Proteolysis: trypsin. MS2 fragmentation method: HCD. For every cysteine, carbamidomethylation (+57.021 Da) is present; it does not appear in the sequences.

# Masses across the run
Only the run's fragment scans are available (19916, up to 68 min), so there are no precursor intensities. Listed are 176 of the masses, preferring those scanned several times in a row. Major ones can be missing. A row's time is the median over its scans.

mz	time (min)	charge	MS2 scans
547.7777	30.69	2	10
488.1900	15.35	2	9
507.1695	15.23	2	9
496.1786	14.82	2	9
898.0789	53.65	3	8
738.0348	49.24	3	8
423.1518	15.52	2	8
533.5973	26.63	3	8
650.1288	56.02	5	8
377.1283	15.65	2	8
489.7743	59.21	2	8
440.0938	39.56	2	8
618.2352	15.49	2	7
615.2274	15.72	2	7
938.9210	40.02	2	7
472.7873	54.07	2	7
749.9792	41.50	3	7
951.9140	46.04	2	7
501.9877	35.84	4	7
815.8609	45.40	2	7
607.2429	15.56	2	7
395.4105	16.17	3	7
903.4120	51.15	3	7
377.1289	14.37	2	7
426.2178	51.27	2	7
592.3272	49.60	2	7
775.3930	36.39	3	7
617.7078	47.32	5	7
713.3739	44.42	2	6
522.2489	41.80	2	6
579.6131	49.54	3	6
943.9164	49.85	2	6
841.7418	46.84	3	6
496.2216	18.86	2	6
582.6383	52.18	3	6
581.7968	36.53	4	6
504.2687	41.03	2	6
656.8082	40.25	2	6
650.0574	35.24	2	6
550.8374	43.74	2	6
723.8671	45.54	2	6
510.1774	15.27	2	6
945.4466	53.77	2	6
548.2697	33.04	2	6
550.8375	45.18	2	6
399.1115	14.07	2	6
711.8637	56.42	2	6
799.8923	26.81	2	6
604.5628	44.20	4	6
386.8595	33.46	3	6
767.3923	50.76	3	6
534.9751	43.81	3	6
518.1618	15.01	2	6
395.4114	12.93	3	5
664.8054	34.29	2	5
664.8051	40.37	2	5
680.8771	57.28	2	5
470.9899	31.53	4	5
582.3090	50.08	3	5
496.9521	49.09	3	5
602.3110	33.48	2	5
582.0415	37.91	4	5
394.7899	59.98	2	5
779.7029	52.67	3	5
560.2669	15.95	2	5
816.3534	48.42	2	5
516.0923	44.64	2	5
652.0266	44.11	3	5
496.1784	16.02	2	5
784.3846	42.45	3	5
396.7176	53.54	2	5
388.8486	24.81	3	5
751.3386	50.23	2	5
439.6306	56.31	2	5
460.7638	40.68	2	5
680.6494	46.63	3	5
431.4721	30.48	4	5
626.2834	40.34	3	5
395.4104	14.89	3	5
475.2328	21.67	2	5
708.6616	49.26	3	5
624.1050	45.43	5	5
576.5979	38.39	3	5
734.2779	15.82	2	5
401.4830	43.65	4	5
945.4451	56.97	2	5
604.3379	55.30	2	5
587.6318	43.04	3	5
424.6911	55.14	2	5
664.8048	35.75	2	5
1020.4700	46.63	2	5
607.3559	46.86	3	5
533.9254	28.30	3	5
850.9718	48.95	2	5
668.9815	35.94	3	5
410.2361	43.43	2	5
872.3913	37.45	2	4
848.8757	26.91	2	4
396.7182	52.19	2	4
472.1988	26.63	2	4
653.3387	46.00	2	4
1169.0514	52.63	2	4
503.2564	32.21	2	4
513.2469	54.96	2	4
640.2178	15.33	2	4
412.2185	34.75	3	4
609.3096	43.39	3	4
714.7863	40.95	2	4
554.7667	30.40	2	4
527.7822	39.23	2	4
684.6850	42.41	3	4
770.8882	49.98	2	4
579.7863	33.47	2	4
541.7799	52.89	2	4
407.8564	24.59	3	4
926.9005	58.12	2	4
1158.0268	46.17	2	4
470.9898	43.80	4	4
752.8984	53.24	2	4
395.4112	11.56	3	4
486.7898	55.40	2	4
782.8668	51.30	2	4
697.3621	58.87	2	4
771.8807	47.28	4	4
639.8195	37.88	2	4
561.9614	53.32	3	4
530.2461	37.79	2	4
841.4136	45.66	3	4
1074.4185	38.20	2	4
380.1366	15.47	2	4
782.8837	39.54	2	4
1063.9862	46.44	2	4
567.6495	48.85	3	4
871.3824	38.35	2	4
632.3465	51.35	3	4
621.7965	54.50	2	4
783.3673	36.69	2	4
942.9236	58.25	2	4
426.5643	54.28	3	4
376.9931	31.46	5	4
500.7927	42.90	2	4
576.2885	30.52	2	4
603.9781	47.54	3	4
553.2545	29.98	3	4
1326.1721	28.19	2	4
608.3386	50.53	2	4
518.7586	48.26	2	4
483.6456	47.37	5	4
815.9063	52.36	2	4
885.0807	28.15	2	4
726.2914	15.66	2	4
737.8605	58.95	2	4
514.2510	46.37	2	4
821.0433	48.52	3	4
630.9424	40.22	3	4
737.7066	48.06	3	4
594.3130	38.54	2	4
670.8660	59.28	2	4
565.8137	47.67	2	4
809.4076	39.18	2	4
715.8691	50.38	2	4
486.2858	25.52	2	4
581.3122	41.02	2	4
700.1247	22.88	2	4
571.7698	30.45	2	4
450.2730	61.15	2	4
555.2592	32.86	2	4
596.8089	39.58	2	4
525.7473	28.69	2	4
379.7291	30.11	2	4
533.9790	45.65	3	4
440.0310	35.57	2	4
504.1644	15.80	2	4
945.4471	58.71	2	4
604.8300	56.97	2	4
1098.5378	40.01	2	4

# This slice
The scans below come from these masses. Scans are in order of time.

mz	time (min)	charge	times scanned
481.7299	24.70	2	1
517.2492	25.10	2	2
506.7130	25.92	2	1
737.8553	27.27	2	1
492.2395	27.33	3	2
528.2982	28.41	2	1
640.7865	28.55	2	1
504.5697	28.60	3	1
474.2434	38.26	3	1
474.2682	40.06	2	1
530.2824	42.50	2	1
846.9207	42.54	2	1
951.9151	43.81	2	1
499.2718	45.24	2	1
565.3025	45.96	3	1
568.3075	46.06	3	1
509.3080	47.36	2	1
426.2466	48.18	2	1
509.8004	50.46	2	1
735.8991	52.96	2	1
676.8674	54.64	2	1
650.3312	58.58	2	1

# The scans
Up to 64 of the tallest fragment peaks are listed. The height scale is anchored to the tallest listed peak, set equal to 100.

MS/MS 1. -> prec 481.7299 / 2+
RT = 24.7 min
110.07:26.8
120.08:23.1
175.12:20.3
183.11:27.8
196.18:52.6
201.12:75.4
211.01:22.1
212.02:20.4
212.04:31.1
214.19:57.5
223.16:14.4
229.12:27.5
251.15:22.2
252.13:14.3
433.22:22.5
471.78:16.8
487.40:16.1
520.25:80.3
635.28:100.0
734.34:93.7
Peaks accounted for: 175.12 (y1 +R), 433.22 (y4 +SGN), 520.25 (y5 +S), 635.28 (y6 +D), 734.34 (y7 +V), 229.12 (b2 +EV), 201.12 (a2)
Proposed peptide: EVVDSSGNR 0.99

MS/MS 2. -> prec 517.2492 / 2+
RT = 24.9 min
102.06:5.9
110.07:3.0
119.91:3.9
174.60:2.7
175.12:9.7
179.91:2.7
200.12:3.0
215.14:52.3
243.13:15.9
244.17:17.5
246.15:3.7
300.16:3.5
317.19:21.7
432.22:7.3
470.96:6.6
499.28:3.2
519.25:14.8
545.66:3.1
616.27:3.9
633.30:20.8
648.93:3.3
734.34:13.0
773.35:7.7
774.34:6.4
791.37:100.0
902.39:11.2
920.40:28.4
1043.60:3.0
Peaks accounted for: 175.12 (y1 +R), 246.15 (y2 +A), 317.19 (y3 +A), 432.22 (y4 +D), 519.25 (y5 +S), 633.30 (y6 +N), 734.34 (y7 +T), 791.37 (y8 +G), 920.40 (y9 +E), 243.13 (b2 +LE), 300.16 (b3 +G), 616.27 (y6-NH3), 773.35 (y8-H2O), 774.34 (y8-NH3), 902.39 (y9-H2O), 215.14 (a2), 102.06 (Imm-E)
Proposed peptide: LEGTNSDAAR 0.95

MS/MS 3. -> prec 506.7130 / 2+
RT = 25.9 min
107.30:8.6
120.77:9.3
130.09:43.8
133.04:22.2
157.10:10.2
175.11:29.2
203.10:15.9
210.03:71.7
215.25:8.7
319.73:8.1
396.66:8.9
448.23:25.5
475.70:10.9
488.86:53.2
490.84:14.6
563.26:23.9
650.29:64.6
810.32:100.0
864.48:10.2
Peaks accounted for: 448.23 (y3 +CIR), 563.26 (y4 +D), 650.29 (y5 +S), 810.32 (y6 +C), 203.10 (b2 +TT), 396.66 (y6-H2O++), 175.11 (a2), 133.04 (Imm-C(cam))
Proposed peptide: TTCSDCIR 0.98

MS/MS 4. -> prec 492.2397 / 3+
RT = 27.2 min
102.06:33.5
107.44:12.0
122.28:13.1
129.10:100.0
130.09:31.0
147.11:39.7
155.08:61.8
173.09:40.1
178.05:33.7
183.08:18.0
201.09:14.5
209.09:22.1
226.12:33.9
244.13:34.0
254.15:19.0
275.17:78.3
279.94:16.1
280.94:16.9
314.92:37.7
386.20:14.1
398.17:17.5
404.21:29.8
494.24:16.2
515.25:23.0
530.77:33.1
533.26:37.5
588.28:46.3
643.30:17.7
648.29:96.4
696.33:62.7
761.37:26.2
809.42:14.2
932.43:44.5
Peaks accounted for: 147.11 (y1 +K), 275.17 (y3 +GA), 404.21 (y4 +E), 533.26 (y5 +E), 648.29 (y6 +D), 761.37 (y7 +L), 932.43 (y9 +GN), 530.77 (y10++ +K), 588.28 (y11++ +D), 201.09 (b2 +EA), 129.10 (y1-H2O), 130.09 (y1-NH3), 386.20 (y4-H2O), 515.25 (y5-H2O), 183.08 (b2-H2O), 696.33 (b7-H2O), 809.42 (b8-H2O), 102.06 (a1), 173.09 (a2), 244.13 (internal DK)
Proposed peptide: EAVDKGNLDEEGAK 0.99

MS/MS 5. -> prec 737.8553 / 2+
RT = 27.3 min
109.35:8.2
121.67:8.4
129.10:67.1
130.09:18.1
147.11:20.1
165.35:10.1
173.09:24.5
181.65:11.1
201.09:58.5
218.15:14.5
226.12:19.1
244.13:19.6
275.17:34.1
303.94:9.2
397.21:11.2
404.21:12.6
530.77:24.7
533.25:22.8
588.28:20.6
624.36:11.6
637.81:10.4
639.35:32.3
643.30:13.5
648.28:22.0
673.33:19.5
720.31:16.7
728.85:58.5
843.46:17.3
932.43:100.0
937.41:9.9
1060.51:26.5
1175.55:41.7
The same neutral mass as scan 4, at another charge and at about the same time. The peaks in common include that scan's y1, y3, y4, y5, y6, y9, y10++ and y11++.
Peaks accounted for: 147.11 (y1 +K), 218.15 (y2 +A), 275.17 (y3 +G), 404.21 (y4 +E), 533.25 (y5 +E), 648.28 (y6 +D), 932.43 (y9 +GNL), 1060.51 (y10 +K), 530.77 (y10++), 1175.55 (y11 +D), 588.28 (y11++), 637.81 (y12++ +V), 673.33 (y13++ +A), 201.09 (b2 +EA), 129.10 (y1-H2O), 130.09 (y1-NH3), 173.09 (a2), 728.85 (precursor-H2O++), 244.13 (internal DK)
Proposed peptide: EAVDKGNLDEEGAK 0.99

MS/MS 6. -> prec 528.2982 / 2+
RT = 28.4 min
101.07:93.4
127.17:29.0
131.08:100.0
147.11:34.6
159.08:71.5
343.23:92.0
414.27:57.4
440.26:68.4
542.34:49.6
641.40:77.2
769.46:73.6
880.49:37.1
Peaks accounted for: 147.11 (y1 +K), 343.23 (y3 +PV), 414.27 (y4 +A), 641.40 (y6 +VQ), 769.46 (y7 +Q), 159.08 (b2 +SA), 880.49 (y8-NH3), 131.08 (a2), 101.07 (Imm-Q)
Proposed peptide: SAQQVQAPVK 0.99

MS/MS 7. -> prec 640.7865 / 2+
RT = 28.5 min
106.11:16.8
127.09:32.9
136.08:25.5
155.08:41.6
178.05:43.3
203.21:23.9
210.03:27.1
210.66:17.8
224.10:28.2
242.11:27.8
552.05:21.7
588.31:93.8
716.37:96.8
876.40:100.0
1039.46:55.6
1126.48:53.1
Peaks accounted for: 588.31 (y5), 716.37 (y7 +GA), 876.40 (y8 +C), 1039.46 (y9 +Y), 1126.48 (y10 +S), 155.08 (b2 +GP), 242.11 (b3 +S), 224.10 (b3-H2O), 127.09 (a2), 136.08 (Imm-Y)
Proposed peptide: GPSYCGAPTSQR 0.90

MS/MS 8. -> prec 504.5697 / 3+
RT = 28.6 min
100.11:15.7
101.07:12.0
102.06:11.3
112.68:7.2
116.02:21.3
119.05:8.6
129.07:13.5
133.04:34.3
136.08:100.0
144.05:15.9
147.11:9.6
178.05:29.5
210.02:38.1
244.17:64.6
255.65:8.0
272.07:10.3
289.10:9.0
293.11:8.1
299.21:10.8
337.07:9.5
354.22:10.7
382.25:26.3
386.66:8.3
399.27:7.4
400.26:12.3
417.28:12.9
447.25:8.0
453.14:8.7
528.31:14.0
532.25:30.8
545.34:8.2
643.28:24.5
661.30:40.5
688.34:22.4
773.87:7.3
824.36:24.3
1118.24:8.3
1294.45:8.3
Peaks accounted for: 147.11 (y1 +K), 244.17 (y2 +P), 532.25 (y4 +CQ), 661.30 (y5 +E), 824.36 (y6 +Y), 299.21 (b3 +KGL), 400.26 (b4 +T), 528.31 (b5 +Q), 688.34 (b6 +C), 643.28 (y5-H2O), 382.25 (b4-H2O), 255.65 (b5-H2O++), 289.10 (internal QC), 453.14 (internal CYE), 101.07 (Imm-Q), 102.06 (Imm-E), 133.04 (Imm-C(cam)), 136.08 (Imm-Y)
Proposed peptide: KGLTQCYECQPK 0.99

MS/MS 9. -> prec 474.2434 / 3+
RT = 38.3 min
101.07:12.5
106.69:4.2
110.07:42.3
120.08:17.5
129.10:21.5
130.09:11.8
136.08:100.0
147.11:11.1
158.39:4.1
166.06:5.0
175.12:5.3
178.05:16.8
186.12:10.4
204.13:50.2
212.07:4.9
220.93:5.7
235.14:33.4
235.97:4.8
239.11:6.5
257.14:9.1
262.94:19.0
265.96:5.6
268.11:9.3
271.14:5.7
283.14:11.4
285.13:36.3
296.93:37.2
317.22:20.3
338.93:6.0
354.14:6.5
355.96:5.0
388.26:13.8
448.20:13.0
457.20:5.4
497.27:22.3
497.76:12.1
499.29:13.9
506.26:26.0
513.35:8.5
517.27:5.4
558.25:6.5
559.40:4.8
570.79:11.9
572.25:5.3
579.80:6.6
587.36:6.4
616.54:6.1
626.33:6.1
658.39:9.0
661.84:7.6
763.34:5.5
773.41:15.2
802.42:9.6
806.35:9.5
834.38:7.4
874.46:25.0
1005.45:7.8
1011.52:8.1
Peaks accounted for: 147.11 (y1 +K), 204.13 (y2 +G), 317.22 (y3 +L), 388.26 (y4 +A), 587.36 (y6 +AQ), 658.39 (y7 +A), 773.41 (y8 +D), 874.46 (y9 +T), 1011.52 (y10 +H), 506.26 (y10++), 579.80 (y11++ +F), 763.34 (b6), 834.38 (b7 +A), 129.10 (y1-H2O), 130.09 (y1-NH3), 186.12 (y2-H2O), 499.29 (y5-NH3), 497.27 (y10-H2O++), 497.76 (y10-NH3++), 570.79 (y11-H2O++), 235.14 (a2), 239.11 (internal HT), 257.14 (internal FH-CO), 271.14 (internal AAQ), 285.13 (internal FH), 354.14 (internal HTD), 448.20 (internal YFH), 101.07 (Imm-Q), 110.07 (Imm-H), 120.08 (Imm-F), 136.08 (Imm-Y)
Proposed peptide: VYFHTDAAQALGK 0.99

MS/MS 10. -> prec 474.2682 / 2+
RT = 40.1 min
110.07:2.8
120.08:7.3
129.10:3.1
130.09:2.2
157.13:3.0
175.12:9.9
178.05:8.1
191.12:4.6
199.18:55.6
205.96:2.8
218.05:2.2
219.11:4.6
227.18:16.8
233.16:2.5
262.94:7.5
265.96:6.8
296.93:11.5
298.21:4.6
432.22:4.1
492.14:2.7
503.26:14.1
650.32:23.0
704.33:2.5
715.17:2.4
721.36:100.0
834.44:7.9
Peaks accounted for: 175.12 (y1 +R), 432.22 (y3 +QE), 503.26 (y4 +A), 650.32 (y5 +F), 721.36 (y6 +A), 834.44 (y7 +I), 227.18 (b2 +LI), 298.21 (b3 +A), 704.33 (y6-NH3), 199.18 (a2), 191.12 (internal AF-CO), 219.11 (internal AF), 120.08 (Imm-F)
Proposed peptide: LIAFAQER 0.99

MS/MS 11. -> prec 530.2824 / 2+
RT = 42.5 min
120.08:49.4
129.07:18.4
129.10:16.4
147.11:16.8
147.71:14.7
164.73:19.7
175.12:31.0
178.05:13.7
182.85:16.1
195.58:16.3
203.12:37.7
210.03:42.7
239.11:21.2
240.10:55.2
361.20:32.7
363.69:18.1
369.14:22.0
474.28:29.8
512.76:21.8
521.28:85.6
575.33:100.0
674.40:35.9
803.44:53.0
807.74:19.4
Peaks accounted for: 175.12 (y1 +R), 361.20 (y2 +W), 474.28 (y3 +L), 575.33 (y4 +T), 674.40 (y5 +V), 803.44 (y6 +E), 239.11 (b2-H2O), 240.10 (b2-NH3), 369.14 (b3-NH3), 521.28 (precursor-H2O++)
Proposed peptide: QQEVTLWR 0.99

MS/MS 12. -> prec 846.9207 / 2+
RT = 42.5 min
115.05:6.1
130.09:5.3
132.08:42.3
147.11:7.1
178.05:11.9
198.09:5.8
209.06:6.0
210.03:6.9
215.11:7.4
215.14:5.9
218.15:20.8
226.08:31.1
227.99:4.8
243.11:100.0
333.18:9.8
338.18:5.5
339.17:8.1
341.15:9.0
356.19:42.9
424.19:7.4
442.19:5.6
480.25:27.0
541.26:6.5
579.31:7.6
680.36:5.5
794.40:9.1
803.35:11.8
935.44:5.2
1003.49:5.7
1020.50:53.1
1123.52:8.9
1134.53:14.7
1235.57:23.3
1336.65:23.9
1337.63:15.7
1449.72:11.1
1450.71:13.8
Peaks accounted for: 147.11 (y1 +K), 218.15 (y2 +A), 333.18 (y3 +D), 480.25 (y4 +F), 579.31 (y5 +V), 680.36 (y6 +T), 794.40 (y7 +N), 1020.50 (y9 +PE), 1134.53 (y10 +N), 1336.65 (y12 +TT), 1449.72 (y13 +L), 243.11 (b2 +NQ), 356.19 (b3 +L), 130.09 (y1-NH3), 226.08 (b2-NH3), 338.18 (b3-H2O), 339.17 (b3-NH3), 541.26 (b5-NH3), 215.11 (a2), 215.14 (internal LT), 341.15 (internal NPE), 442.19 (internal TNPE), 1450.71 (y13 isotope)
Proposed peptide: NQLTTNPENTVFDAK picked at isotope +1 0.90

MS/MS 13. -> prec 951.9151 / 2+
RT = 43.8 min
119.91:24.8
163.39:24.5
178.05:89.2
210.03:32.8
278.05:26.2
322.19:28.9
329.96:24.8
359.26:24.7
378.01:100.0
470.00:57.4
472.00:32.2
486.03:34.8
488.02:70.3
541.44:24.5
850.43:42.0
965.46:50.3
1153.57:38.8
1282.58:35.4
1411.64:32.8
Peaks accounted for: none made
Proposed peptide: unidentified

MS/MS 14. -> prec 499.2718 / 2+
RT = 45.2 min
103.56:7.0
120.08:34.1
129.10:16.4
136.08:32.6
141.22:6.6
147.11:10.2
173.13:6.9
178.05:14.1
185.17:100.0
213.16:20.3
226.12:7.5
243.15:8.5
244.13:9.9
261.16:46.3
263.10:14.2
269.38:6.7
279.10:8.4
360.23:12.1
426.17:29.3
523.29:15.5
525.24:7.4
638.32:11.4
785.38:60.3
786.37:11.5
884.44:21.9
Peaks accounted for: 147.11 (y1 +K), 261.16 (y2 +N), 523.29 (y4 +YV), 785.38 (y6 +FD), 884.44 (y7 +V), 213.16 (b2 +LV), 360.23 (b3 +F), 638.32 (b5 +DY), 129.10 (y1-H2O), 243.15 (y2-H2O), 244.13 (y2-NH3), 185.17 (a2), 263.10 (internal FD), 426.17 (internal FDY), 120.08 (Imm-F), 136.08 (Imm-Y)
Proposed peptide: LVFDYVNK 0.99

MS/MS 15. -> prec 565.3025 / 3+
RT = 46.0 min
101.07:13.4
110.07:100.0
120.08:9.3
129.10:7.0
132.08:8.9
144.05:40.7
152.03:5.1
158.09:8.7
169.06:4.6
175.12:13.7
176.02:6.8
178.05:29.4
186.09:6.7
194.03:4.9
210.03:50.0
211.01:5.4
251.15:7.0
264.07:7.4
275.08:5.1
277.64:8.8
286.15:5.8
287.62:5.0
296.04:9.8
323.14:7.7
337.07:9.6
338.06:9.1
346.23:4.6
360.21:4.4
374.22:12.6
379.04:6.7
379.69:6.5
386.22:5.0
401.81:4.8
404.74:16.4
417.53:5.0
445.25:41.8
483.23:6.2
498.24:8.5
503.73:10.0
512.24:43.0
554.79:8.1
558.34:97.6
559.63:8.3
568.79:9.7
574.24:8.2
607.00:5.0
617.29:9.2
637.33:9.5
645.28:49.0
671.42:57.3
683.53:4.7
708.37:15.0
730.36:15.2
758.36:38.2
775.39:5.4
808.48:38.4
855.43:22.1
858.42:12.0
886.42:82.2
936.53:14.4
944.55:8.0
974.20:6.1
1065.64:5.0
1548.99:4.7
Peaks accounted for: 175.12 (y1 +R), 374.22 (y4 +AAG), 445.25 (y5 +A), 558.34 (y6 +L), 671.42 (y7 +L), 808.48 (y8 +H), 404.74 (y8++), 936.53 (y9 +Q), 574.24 (b5), 287.62 (b5++), 645.28 (b6 +A), 323.14 (b6++), 758.36 (b7 +L), 379.69 (b7++), 886.42 (b8 +Q), 512.24 (b9++ +H), 568.79 (b10++ +L), 158.09 (y1-NH3), 286.15 (y3-NH3), 503.73 (b9-NH3++), 617.29 (a6), 730.36 (a7), 858.42 (a8), 559.63 (precursor-NH3+++), 251.15 (internal HL), 101.07 (Imm-Q), 110.07 (Imm-H)
Proposed peptide: RDAACALQHLLAAAGR 0.99

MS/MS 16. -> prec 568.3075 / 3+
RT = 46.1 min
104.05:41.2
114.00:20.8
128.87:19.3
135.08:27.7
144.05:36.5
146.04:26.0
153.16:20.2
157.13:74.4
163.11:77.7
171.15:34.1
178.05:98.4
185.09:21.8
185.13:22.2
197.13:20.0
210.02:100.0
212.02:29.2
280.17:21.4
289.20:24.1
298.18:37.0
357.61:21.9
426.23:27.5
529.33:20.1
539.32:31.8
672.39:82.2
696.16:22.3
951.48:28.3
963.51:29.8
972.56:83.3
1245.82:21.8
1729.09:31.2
Peaks accounted for: none made
Proposed peptide: no reliable match

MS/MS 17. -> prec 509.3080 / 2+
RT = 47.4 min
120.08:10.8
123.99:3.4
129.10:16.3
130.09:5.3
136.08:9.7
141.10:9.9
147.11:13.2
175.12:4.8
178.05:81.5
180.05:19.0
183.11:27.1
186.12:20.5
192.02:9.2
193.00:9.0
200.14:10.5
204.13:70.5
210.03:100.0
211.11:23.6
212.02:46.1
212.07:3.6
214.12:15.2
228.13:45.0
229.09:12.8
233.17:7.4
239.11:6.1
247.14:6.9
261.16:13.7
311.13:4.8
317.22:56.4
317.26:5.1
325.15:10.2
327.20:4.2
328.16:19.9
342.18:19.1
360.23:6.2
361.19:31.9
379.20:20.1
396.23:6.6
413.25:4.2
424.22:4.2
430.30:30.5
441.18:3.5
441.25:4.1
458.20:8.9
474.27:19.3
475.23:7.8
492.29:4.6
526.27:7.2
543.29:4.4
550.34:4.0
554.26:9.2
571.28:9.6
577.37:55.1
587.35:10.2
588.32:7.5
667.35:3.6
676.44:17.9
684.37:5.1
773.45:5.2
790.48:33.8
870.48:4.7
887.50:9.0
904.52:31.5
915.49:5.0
Peaks accounted for: 147.11 (y1 +K), 204.13 (y2 +G), 317.22 (y3 +I), 430.30 (y4 +I), 577.37 (y5 +F), 676.44 (y6 +V), 790.48 (y7 +N), 904.52 (y8 +N), 228.13 (b2 +LN), 342.18 (b3 +N), 441.25 (b4 +V), 588.32 (b5 +F), 129.10 (y1-H2O), 130.09 (y1-NH3), 186.12 (y2-H2O), 773.45 (y7-NH3), 887.50 (y8-NH3), 211.11 (b2-NH3), 325.15 (b3-NH3), 424.22 (b4-NH3), 571.28 (b5-NH3), 684.37 (b6-NH3), 200.14 (a2), 413.25 (a4), 214.12 (internal NV), 229.09 (internal NN), 233.17 (internal FI-CO), 247.14 (internal VF), 261.16 (internal FI), 328.16 (internal NNV), 360.23 (internal VFI), 361.19 (internal NVF), 474.27 (internal NVFI), 475.23 (internal NNVF), 120.08 (Imm-F)
Proposed peptide: LNNVFIIGK 0.99

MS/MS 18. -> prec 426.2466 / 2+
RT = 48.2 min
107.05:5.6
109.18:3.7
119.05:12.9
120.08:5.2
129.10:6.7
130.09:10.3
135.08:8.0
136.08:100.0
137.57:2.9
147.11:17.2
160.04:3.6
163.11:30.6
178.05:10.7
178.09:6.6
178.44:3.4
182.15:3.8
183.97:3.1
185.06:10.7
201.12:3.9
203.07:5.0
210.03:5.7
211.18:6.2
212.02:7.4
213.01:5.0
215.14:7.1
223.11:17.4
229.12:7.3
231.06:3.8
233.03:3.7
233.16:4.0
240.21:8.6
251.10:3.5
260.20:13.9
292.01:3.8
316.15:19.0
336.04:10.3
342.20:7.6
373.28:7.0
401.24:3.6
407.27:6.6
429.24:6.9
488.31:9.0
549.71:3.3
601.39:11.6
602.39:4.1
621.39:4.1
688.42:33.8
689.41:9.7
Peaks accounted for: 147.11 (y1 +K), 260.20 (y2 +L), 373.28 (y3 +L), 488.31 (y4 +D), 601.39 (y5 +L), 688.42 (y6 +S), 251.10 (b2 +YS), 129.10 (y1-H2O), 130.09 (y1-NH3), 223.11 (a2), 201.12 (internal SL), 229.12 (internal LD), 316.15 (internal SLD), 342.20 (internal LDL), 429.24 (internal SLDL), 136.08 (Imm-Y)
Proposed peptide: YSLDLLK 0.95

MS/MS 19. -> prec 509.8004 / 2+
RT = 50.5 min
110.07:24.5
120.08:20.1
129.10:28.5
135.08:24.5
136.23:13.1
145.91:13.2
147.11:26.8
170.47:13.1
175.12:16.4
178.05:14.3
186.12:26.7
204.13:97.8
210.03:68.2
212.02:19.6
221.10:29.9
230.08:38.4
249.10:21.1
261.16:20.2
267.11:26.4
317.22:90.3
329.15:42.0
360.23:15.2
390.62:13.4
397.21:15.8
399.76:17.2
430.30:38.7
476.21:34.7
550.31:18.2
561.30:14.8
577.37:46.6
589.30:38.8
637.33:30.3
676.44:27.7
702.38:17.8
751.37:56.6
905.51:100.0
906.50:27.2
Against scan 17, the neutral mass is about 0.98 Da heavier. The peaks in common include scan 17's y1, y2, y3, y4, y5 and y6. Moved by the same mass: scan 17's b5 to 589.30, y8 to 905.51.
Peaks accounted for: 147.11 (y1 +K), 204.13 (y2 +G), 317.22 (y3 +I), 430.30 (y4 +I), 577.37 (y5 +F), 676.44 (y6 +V), 905.51 (y8 +N(deam)N), 589.30 (b5), 702.38 (b6 +I), 129.10 (y1-H2O), 186.12 (y2-H2O), 230.08 (internal N(deam)N), 261.16 (internal FI), 329.15 (internal N(deam)NV), 360.23 (internal VFI), 476.21 (internal N(deam)NVF), 120.08 (Imm-F)
Proposed peptide: LN(deam)NVFIIGK 0.90 / LNN(deam)VFIIGK 0.10
These differ only in where the modification sits.

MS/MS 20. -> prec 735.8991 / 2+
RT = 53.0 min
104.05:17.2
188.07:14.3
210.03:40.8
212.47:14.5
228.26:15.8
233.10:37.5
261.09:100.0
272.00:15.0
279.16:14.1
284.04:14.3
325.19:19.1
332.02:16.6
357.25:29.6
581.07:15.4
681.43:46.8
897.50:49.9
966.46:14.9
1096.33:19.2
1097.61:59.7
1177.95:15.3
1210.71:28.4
Peaks accounted for: 357.25 (y3 +PIK), 681.43 (y6 +PLN), 897.50 (y8 +SE), 1097.61 (y10 +SL), 1210.71 (y11 +I), 261.09 (b2 +ME), 233.10 (a2), 325.19 (internal PLN), 104.05 (Imm-M)
Proposed peptide: MEISLSEPLNPIK 0.90

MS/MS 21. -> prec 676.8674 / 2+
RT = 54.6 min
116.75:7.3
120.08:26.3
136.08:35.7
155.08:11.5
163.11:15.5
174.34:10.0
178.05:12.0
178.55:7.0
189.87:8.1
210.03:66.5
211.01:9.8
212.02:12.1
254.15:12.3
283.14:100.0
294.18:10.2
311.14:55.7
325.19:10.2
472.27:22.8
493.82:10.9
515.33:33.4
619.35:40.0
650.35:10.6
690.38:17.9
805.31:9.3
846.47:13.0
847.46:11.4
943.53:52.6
Peaks accounted for: 294.18 (y2 +FK), 619.35 (y5 +PVE), 690.38 (y6 +A), 846.47 (y8 +GV), 943.53 (y9 +P), 472.27 (y9++), 311.14 (b2 +FY), 283.14 (a2), 155.08 (internal PG), 254.15 (internal VPG), 325.19 (internal PGVA), 120.08 (Imm-F), 136.08 (Imm-Y)
Proposed peptide: FYVPGVAPVEFK 0.99

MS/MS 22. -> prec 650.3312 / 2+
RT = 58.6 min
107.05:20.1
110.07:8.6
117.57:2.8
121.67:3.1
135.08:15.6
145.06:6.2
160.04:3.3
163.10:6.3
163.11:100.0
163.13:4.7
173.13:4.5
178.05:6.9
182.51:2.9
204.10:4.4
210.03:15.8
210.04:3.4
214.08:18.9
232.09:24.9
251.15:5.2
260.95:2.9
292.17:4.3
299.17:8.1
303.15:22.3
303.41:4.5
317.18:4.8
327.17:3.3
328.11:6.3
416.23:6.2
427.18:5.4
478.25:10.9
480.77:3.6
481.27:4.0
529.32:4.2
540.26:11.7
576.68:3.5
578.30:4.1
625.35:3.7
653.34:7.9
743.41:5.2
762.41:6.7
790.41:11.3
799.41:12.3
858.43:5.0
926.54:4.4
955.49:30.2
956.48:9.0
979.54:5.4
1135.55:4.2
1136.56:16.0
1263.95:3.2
Peaks accounted for: 303.15 (y2 +HF), 416.23 (y3 +L), 529.32 (y4 +L), 743.41 (y6 +DV), 858.43 (y7 +D), 955.49 (y8 +P), 478.25 (y8++), 145.06 (b2 +SG), 232.09 (b3 +S), 214.08 (b3-H2O), 327.17 (b4-H2O), 204.10 (a3), 328.11 (internal PDD), 427.18 (internal PDDV), 540.26 (internal PDDVL), 110.07 (Imm-H)
Proposed peptide: SGSLPDDVLLHF 0.99

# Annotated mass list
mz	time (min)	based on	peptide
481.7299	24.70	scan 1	EVVDSSGNR
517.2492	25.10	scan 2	LEGTNSDAAR
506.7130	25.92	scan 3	TTCSDCIR
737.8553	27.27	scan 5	EAVDKGNLDEEGAK
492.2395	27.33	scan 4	EAVDKGNLDEEGAK
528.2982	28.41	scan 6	SAQQVQAPVK
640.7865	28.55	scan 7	GPSYCGAPTSQR
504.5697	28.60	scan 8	KGLTQCYECQPK
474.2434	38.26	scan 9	VYFHTDAAQALGK
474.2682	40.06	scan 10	LIAFAQER
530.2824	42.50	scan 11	QQEVTLWR
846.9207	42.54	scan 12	NQLTTNPENTVFDAK picked at isotope +1
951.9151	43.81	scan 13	not assigned
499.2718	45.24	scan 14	LVFDYVNK
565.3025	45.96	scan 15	RDAACALQHLLAAAGR
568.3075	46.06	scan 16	not assigned
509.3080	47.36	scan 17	LNNVFIIGK
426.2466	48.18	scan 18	YSLDLLK
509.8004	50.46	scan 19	LN(deam)NVFIIGK (site uncertain)
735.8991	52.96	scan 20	MEISLSEPLNPIK
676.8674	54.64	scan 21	FYVPGVAPVEFK
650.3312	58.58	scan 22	SGSLPDDVLLHF